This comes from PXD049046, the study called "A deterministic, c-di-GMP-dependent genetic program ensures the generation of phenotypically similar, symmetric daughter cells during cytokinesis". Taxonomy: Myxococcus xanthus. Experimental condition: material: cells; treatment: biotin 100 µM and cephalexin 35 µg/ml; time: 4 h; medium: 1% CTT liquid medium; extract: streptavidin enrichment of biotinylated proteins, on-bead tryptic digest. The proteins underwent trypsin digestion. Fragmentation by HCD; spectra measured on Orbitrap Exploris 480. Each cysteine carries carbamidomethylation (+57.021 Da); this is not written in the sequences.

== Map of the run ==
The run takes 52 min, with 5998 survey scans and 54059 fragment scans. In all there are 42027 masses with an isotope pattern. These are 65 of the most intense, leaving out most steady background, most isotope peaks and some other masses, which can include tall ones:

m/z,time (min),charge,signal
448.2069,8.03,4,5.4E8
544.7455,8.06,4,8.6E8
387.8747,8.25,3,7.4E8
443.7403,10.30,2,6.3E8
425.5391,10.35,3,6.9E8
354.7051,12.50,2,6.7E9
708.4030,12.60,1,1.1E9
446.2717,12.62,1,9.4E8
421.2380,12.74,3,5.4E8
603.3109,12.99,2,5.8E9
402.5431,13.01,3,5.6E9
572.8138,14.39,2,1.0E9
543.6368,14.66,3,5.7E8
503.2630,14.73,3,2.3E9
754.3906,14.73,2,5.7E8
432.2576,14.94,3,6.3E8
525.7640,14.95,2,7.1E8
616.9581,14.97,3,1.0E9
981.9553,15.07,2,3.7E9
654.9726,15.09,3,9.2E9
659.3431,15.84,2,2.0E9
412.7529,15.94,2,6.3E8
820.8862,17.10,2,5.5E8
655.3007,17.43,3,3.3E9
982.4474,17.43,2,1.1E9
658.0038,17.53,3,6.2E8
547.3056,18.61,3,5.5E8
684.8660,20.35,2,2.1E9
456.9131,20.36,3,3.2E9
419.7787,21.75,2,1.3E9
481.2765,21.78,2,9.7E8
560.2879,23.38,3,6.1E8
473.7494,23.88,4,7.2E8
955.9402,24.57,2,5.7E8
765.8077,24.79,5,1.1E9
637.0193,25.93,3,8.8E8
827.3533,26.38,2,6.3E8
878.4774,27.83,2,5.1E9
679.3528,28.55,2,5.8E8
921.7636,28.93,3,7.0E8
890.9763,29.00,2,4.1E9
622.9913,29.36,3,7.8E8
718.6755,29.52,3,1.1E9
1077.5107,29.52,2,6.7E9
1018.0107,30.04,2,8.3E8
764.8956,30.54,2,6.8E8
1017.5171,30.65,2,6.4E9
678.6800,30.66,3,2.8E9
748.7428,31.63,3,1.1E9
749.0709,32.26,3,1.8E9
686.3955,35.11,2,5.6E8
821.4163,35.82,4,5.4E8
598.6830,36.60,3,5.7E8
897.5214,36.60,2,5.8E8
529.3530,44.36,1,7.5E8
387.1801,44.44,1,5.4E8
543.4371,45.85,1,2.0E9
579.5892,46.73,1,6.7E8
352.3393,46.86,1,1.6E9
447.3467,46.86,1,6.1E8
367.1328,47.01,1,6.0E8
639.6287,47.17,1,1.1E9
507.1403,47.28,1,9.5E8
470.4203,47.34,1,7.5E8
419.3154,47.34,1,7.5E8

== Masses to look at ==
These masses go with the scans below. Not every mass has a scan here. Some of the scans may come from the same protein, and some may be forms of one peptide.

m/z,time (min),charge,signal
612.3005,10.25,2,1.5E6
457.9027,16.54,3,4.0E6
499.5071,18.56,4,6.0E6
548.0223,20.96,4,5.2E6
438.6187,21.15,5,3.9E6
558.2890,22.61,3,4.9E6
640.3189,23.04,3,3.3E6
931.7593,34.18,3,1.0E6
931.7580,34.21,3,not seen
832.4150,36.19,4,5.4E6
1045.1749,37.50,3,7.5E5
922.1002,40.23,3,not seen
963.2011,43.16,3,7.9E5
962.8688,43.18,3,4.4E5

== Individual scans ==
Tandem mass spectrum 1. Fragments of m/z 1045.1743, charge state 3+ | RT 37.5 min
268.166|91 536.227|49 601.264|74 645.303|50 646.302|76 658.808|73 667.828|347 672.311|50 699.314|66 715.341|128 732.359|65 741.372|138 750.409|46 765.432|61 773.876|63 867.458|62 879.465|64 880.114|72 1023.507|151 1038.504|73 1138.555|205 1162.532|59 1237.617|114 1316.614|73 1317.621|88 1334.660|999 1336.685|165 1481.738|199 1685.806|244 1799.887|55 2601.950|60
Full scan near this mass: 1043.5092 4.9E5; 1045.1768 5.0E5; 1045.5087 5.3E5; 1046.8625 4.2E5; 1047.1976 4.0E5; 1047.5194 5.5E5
Interpreted peaks: -
Proposed sequence: no confident match

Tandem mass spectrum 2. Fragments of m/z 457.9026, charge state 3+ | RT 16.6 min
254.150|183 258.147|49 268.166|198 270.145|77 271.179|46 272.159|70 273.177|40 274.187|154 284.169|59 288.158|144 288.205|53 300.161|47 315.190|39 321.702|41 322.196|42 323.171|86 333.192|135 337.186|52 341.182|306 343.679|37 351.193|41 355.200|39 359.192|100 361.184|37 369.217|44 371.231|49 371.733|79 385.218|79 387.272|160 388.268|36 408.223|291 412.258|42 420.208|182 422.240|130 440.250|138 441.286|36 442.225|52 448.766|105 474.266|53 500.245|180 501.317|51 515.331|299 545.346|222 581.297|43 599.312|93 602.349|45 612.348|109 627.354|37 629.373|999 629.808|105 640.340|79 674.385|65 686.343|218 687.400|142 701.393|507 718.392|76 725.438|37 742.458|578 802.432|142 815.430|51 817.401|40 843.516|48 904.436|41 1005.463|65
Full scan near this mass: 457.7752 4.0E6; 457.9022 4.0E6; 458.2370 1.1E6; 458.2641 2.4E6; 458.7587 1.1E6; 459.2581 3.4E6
Interpreted peaks:
- 284.169: y2 +HK
- 385.218: y3 +T
- 500.245: y4 +D
- 599.312: y5 +V
- 300.161: y5 2+
- 343.679: y6 2+ +S
- 817.401: y7 +M
- 1005.463: y9 +TS
- 629.808: y12 2+ +PGV
- 420.208: y12 3+
- 268.166: b3 +LPG
- 686.343: b7
- 581.297: y5-H2O
Proposed sequence: LPGVTSMSVDTHK 0.99
Probable co-eluting peptide: ATINQLVR [z=2] - y2 274.187, y3 387.272, y4 515.331, y5 629.373, y6 742.458

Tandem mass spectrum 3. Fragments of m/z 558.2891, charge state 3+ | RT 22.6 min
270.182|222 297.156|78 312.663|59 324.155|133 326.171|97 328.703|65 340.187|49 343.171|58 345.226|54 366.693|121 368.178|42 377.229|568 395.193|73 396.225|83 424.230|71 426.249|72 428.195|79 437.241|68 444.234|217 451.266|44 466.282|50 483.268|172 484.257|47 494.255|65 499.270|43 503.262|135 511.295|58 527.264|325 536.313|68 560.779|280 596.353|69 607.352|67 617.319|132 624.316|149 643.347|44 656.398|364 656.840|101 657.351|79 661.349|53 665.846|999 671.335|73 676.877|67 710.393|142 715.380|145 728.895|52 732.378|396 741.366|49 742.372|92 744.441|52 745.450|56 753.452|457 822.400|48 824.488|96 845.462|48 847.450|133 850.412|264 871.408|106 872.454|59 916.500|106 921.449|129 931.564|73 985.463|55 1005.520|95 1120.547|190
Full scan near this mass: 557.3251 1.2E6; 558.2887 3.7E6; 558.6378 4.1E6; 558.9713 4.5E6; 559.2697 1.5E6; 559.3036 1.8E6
Interpreted peaks:
- 426.249: y4
- 483.268: y5 +G
- 596.353: y6 +L
- 710.393: y7 +N
- 847.450: y8 +H
- 424.230: y8 2+
- 1005.520: y10 +GT
- 503.262: y10 2+
- 1120.547: y11 +D
- 560.779: y11 2+
- 617.319: y12 2+ +I
- 665.846: y13 2+ +P
- 444.234: y13 3+
- 715.380: y14 2+ +V
- 624.316: b12 2+
- 494.255: y10-H2O 2+
- 656.840: y13-H2O 2+
- 741.366: b15-NH3 2+
- 326.171: internal PID
Proposed sequence: GWVPIDGTHNLGPGPR 0.99
Probable co-eluting peptide: VPAQMPPEAPPELVAK [z=3] - b4 396.225, b5 527.264, y6 656.398, y7 753.452, y8 824.488, b8 850.412, b9 921.449

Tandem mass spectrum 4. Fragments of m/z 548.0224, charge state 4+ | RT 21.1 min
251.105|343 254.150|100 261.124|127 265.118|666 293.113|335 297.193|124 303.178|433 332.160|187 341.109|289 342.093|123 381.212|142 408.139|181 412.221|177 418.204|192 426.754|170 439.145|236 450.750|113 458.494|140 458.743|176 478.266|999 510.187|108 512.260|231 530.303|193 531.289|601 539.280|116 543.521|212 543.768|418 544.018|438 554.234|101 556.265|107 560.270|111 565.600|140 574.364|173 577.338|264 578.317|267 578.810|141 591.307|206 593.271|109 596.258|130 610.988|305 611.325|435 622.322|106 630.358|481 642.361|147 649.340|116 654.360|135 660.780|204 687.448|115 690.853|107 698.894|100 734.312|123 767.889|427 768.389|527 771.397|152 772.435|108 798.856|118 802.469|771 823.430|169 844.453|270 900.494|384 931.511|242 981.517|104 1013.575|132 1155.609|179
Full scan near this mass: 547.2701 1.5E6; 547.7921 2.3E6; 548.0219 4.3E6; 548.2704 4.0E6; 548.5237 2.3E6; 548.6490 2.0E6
Interpreted peaks:
- 381.212: y3 +YAK
- 478.266: y4 +P
- 577.338: y5 +V
- 426.754: y7 2+ +FK
- 622.322: y10 2+ +FDE
- 690.853: y11 2+ +H
- 767.889: y13 2+ +PG
- 512.260: y13 3+
- 610.988: y16 3+ +PAK
- 458.494: y16 4+
- 649.340: y17 3+ +D
- 823.430: y14-NH3 2+
- 341.109: b3-H2O
- 342.093: b3-NH3
- 439.145: b4-NH3
- 510.187: b5-NH3
- 596.258: b11-NH3 2+
- 660.780: b12-NH3 2+
- 734.312: b13-NH3 2+
- 543.521: precursor-H2O 4+
- 543.768: precursor-NH3 4+
- 297.193: internal PAK
- 332.160: internal PYA
- 412.221: internal DPAK
- 554.234: internal PGHFD
- 458.743: y16 4+ 13C
- 544.018: precursor-NH3 4+ 13C
- 611.325: y16 3+ 13C
- 768.389: y13 2+ 13C
Proposed sequence: QDDPAKPGHFDEFKVPYAK 0.99

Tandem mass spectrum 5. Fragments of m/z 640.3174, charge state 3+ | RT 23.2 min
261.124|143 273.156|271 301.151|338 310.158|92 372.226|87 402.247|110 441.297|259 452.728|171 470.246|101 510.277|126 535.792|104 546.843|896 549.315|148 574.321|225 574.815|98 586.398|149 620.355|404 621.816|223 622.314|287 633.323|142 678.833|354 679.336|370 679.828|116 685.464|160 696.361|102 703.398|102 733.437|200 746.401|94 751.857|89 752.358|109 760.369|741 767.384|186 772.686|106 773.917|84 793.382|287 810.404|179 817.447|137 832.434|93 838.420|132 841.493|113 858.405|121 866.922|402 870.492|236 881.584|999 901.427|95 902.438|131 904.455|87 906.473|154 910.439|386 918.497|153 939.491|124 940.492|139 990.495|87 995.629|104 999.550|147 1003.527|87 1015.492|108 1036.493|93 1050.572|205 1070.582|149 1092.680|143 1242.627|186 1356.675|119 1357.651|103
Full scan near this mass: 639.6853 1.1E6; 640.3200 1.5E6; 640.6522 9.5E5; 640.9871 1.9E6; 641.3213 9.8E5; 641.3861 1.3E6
Interpreted peaks:
- 402.247: y3 +LNR
- 549.315: y4 +F
- 620.355: y5 +A
- 733.437: y6 +I
- 870.492: y7 +H
- 999.550: y8 +E
- 1070.582: y9 +A
- 535.792: y9 2+
- 1242.627: y11 +GD
- 621.816: y11 2+
- 1356.675: y12 +N
- 678.833: y12 2+
- 760.369: y13 2+ +Y
- 838.420: y15 2+ +GV
- 866.922: y16 2+ +G
- 910.439: y17 2+ +S
- 301.151: b4
- 751.857: y13-NH3 2+
- 858.405: y16-NH3 2+
- 901.427: y17-H2O 2+
- 273.156: a4
- 622.314: y11 2+ 13C
- 679.336: y12 2+ 13C
- 752.358: y13-NH3 2+ 13C
Proposed sequence: VSGGVYNGDAEHIAFLNR 0.99

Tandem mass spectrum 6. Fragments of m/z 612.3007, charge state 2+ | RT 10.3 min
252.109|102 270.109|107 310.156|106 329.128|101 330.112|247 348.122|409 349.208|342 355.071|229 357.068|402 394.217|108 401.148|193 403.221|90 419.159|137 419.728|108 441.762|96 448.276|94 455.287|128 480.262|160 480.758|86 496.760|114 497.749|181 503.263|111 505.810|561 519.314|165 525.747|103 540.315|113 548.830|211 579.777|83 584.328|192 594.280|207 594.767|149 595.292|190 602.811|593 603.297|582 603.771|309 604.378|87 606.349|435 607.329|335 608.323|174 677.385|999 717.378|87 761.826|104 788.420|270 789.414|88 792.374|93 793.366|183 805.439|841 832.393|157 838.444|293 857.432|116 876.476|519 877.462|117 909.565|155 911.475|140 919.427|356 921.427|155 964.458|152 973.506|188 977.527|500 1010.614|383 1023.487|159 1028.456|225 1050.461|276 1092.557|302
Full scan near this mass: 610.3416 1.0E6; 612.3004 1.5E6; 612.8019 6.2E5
Interpreted peaks:
- 349.208: y3 +TTK
- 448.276: y4 +V
- 519.314: y5 +A
- 606.349: y6 +S
- 677.385: y7 +A
- 805.439: y8 +Q
- 403.221: y8 2+
- 876.476: y9 +A
- 977.527: y10 +T
- 1092.557: y11 +D
- 348.122: b3 +MDT
- 419.159: b4 +A
- 788.420: y8-NH3
- 394.217: y8-H2O 2+
- 480.262: y10-H2O 2+
- 480.758: y10-NH3 2+
- 330.112: b3-H2O
- 401.148: b4-H2O
- 603.297: precursor-H2O 2+
Proposed sequence: MDTAQASAVTTK 0.99

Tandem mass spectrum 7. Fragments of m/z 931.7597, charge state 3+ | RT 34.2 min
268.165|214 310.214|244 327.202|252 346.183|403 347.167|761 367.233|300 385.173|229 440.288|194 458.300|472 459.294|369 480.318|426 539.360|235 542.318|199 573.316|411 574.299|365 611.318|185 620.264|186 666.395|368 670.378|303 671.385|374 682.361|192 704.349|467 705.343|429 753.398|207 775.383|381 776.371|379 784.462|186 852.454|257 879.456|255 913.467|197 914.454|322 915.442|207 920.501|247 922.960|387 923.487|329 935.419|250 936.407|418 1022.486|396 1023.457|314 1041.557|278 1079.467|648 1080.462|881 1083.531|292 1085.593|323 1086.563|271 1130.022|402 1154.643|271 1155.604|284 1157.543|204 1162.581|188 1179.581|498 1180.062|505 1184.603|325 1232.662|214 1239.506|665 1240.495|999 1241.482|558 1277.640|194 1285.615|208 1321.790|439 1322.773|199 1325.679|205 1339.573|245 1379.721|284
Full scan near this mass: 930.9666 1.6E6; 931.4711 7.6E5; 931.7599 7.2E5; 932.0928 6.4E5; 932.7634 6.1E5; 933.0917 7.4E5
Interpreted peaks:
- 346.183: y3 +NGR
- 573.316: y5 +NI
- 704.349: y6 +M
- 775.383: y7 +A
- 935.419: y8 +C
- 1079.467: y10 +GS
- 1239.506: y11 +C
- 620.264: y11 2+
- 268.165: b3 +VAP
- 367.233: b4 +V
- 480.318: b5 +I
- 666.395: b6 +W
- 852.454: b8 +DA
- 923.487: b9 +A
- 1083.531: b10 +C
- 1325.679: b12 +LE
- 310.214: internal PVI
- 611.318: internal PVIWD
- 1080.462: y10 13C
Proposed sequence: VAPVIWDAACLEEVCGSCAMNINGR selected as M+1 0.98

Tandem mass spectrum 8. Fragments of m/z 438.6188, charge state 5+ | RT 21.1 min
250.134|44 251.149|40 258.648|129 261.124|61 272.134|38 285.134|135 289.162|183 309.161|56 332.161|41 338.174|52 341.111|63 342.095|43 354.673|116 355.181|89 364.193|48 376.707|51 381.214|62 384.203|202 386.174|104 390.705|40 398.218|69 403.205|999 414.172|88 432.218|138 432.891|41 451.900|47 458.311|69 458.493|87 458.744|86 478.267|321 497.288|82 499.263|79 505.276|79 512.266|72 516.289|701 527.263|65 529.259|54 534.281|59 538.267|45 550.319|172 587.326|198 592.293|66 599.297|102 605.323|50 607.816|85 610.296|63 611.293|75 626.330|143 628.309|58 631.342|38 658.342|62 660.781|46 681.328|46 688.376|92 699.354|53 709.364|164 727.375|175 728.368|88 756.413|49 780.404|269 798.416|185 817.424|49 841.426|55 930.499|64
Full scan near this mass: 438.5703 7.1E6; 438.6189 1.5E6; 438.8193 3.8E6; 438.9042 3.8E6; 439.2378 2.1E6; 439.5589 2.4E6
Same neutral mass as scan 4, in a different charge state and at about the same time. The peaks in common include that scan's y3, y4 and y13 3+.
Interpreted peaks:
- 381.214: y3 +YAK
- 478.267: y4 +P
- 512.266: y13 3+
- 364.193: y3-NH3
- 341.111: b3-H2O
- 342.095: b3-NH3
- 660.781: b12-NH3 2+
Proposed sequence: QDDPAKPGHFDEFKVPYAK 0.60
Probable co-eluting peptide: VFHIETALNNR [z=3] - y2 289.162, b3 384.203, y3 403.205, b4 497.288, y4 516.289, y5 587.326, b5 626.330, y6 688.376, b6 727.375, b7 798.416, y8 930.499

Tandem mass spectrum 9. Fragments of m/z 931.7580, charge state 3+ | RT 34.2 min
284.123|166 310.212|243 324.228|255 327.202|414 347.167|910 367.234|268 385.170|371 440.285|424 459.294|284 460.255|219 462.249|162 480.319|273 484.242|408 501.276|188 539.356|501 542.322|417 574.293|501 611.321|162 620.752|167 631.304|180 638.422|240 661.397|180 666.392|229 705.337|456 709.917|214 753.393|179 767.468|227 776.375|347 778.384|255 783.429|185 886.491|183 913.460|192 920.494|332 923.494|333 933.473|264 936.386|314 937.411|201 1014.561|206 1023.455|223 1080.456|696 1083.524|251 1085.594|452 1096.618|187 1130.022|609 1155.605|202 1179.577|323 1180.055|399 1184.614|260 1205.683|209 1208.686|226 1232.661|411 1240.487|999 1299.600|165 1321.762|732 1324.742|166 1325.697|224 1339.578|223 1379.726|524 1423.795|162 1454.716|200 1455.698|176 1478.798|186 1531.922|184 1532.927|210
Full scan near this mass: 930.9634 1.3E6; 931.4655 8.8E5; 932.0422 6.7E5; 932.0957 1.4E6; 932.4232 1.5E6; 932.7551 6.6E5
Interpreted peaks:
- 347.167: y3 +N(deam)GR
- 460.255: y4 +I
- 574.293: y5 +N
- 705.337: y6 +M
- 776.375: y7 +A
- 936.386: y8 +C
- 1023.455: y9 +S
- 1080.456: y10 +G
- 1240.487: y11 +C
- 620.752: y11 2+
- 1339.578: y12 +V
- 367.234: b4
- 480.319: b5 +I
- 666.392: b6 +W
- 923.494: b9 +DAA
- 1083.524: b10 +C
- 1454.716: b13 +LEE
- 310.212: internal PVI
- 611.321: internal PVIWD
Proposed sequence: VAPVIWDAACLEEVCGSCAMNIN(deam)GR 0.95

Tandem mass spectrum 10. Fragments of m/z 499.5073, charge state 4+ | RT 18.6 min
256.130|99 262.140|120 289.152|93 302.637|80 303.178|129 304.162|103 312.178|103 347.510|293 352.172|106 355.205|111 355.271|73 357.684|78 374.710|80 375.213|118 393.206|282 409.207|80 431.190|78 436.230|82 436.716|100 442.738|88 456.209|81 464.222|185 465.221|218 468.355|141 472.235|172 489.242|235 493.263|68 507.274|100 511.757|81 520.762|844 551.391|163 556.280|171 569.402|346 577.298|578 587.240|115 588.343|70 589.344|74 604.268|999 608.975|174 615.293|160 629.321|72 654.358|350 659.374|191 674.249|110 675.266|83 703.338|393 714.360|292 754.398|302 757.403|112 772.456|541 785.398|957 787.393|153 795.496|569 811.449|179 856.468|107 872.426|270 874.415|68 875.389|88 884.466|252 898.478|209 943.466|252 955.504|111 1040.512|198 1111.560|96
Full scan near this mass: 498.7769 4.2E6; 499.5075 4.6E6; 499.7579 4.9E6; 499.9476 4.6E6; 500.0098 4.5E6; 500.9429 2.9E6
Interpreted peaks:
- 262.140: y2 +DK
- 409.207: y3 +F
- 577.298: y5 +PA
- 289.152: y5 2+
- 714.360: y6 +H
- 357.684: y6 2+
- 872.426: y8 +SA
- 436.716: y8 2+
- 943.466: y9 +A
- 472.235: y9 2+
- 1040.512: y10 +P
- 520.762: y10 2+
- 347.510: y10 3+
- 1111.560: y11 +A
- 556.280: y11 2+
- 608.975: y17 3+
- 654.358: b6
- 785.398: b7 +M
- 393.206: b7 2+
- 884.466: b8 +V
- 442.738: b8 2+
- 955.504: b9 +A
- 511.757: y10-H2O 2+
- 757.403: a7
- 856.468: a8
- 256.130: internal PAS
- 431.190: internal PAFD
- 464.222: internal PASAH
Proposed sequence: GITRPEMVAPASAHPAFDK 0.99
Probable co-eluting peptide: KLIITPEVNGEQR [z=3] - y2 303.178, b3 355.271, b4 468.355, y4 489.242, b5 569.402, b7 795.496

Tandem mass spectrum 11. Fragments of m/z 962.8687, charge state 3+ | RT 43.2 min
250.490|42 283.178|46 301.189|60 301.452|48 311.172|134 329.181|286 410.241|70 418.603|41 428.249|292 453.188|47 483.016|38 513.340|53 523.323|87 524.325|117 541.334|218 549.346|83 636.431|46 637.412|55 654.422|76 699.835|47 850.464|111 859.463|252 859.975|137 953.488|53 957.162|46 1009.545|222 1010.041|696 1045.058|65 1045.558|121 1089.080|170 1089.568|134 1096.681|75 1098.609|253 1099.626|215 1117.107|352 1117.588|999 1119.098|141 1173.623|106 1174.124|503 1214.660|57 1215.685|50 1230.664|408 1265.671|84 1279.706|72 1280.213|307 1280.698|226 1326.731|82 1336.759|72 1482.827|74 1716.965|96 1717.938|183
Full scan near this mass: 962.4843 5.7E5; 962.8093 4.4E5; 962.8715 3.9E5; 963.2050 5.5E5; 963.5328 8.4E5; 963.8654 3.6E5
Interpreted peaks:
- 1098.609: y10
- 1326.731: y12 +ID
- 1482.827: y14 +GV
- 1009.545: y19 2+
- 1045.058: y20 2+ +A
- 1173.623: y23 2+ +IGS
- 1279.706: y25 2+ +VL
- 329.181: b3 +NTI
- 428.249: b4 +V
- 541.334: b5 +L
- 654.422: b6 +I
- 850.464: y16-NH3 2+
- 311.172: b3-H2O
- 410.241: b4-H2O
- 523.323: b5-H2O
- 301.189: a3
- 513.340: a5
- 1045.558: y20 2+ 13C
Proposed sequence: NTIVLIGSAPGFPHGVIDPIEALSEIAR 0.65 or NTIVIIGSAPGFPHGVIDPIEALSEIAR 0.25
Mass alone cannot separate the I and L versions.

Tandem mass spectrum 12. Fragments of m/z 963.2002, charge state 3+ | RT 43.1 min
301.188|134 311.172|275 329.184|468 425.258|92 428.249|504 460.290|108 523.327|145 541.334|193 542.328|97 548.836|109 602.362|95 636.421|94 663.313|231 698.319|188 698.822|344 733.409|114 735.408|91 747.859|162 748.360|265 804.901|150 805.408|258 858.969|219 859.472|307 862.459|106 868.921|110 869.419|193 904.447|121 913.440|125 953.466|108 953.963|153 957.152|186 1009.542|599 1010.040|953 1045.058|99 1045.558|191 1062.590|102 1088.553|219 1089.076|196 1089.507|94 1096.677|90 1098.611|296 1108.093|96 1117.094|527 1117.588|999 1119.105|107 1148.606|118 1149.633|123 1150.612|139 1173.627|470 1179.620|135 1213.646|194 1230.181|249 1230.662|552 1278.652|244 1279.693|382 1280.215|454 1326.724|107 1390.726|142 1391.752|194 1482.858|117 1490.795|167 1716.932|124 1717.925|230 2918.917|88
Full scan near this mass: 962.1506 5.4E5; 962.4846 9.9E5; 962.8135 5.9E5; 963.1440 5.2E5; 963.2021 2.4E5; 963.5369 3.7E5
Interpreted peaks:
- 1098.611: y10
- 1213.646: y11 +D
- 1326.724: y12 +I
- 1716.932: y16
- 858.969: y16 2+
- 1009.542: y19 2+ +PGF
- 1045.058: y20 2+ +A
- 1117.094: y22 2+ +GS
- 1173.627: y23 2+ +I
- 1230.181: y24 2+ +L
- 1279.693: y25 2+ +V
- 329.184: b3 +NTI
- 428.249: b4 +V
- 541.334: b5 +L
- 733.409: y14-NH3 2+
- 1108.093: y22-H2O 2+
- 311.172: b3-H2O
- 523.327: b5-H2O
- 301.188: a3
- 859.472: y16 2+ 13C
- 1010.040: y19 2+ 13C
- 1045.558: y20 2+ 13C
- 1117.588: y22 2+ 13C
- 1717.925: y16 13C
Proposed sequence: NTIVLIGSAPGFPHGVIDPIEALSEIAR selected as M+1 0.45 or NTIVIIGSAPGFPHGVIDPIEALSEIAR selected as M+1 0.45
Mass alone cannot separate the I and L versions.

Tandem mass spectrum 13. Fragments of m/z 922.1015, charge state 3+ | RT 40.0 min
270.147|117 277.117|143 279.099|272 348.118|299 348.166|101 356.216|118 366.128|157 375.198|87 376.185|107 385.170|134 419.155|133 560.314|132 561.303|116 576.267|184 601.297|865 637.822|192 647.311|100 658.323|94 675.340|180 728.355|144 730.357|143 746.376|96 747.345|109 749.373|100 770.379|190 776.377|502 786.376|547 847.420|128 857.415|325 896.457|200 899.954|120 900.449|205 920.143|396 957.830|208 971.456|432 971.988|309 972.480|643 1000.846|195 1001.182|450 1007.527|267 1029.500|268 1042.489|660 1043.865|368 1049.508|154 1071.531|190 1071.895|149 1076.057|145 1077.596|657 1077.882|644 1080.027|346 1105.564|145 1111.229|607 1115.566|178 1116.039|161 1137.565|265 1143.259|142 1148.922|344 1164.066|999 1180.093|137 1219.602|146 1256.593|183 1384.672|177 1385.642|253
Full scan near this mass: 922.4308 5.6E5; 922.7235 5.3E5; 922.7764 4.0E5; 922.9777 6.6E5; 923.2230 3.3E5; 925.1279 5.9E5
Interpreted peaks:
- 375.198: y3 +EAR
- 601.297: y5 +PE
- 786.376: y7 +GQ
- 857.415: y8 +A
- 971.456: y9 +N
- 1042.489: y10 +A
- 1256.593: y12 +DV
- 1384.672: y14 +GA
- 749.373: y15 2+ +L
- 277.117: b2 +FE
- 576.267: b5 +AEV
- 675.340: b6 +V
- 746.376: b7 +A
- 1049.508: b10 +MTA
- 728.355: b7-H2O
Proposed sequence: FEAEVVAMTASMLGADVANAGQPEEAR 0.99

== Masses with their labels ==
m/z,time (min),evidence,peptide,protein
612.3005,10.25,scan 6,MDTAQASAVTTK,sdhB
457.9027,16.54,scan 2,LPGVTSMSVDTHK,Sphingosine-1-phosphate lyase (Q1D8D2)
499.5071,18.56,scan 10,GITRPEMVAPASAHPAFDK,Sphingosine-1-phosphate lyase (Q1D8D2)
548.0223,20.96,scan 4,QDDPAKPGHFDEFKVPYAK,sdhB
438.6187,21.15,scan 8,QDDPAKPGHFDEFKVPYAK (uncertain),"sdhB, if the peptide is right"
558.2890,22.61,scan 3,GWVPIDGTHNLGPGPR,sdhB
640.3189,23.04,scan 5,VSGGVYNGDAEHIAFLNR,Sphingosine-1-phosphate lyase (Q1D8D2)
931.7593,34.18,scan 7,VAPVIWDAACLEEVCGSCAMNINGR selected as M+1,sdhB
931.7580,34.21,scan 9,VAPVIWDAACLEEVCGSCAMNIN(deam)GR,sdhB
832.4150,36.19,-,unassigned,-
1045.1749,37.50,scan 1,unassigned,-
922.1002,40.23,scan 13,FEAEVVAMTASMLGADVANAGQPEEAR,Sphingosine-1-phosphate lyase (Q1D8D2)
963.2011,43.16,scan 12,NTIVLIGSAPGFPHGVIDPIEALSEIAR selected as M+1 (I or L uncertain),Sphingosine-1-phosphate lyase (Q1D8D2)
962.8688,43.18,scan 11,NTIVLIGSAPGFPHGVIDPIEALSEIAR (I or L uncertain),Sphingosine-1-phosphate lyase (Q1D8D2)

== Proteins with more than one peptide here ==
- Scans 2, 5, 10, 11, 12 and 13: 5 peptides of Sphingosine-1-phosphate lyase (MXAN_2880, Q1D8D2). These scans cover residues 95-112, 134-160, 189-207, 239-266 and 300-312 of its 509 residues.
- Scans 3, 4, 6, 7 and 9: 4 peptides of succinate dehydrogenase (sdhB, Q1D6J0). These scans cover residues 1-12, 21-39, 62-86 and 132-147 of its 269 residues. Scan 8 may belong here too.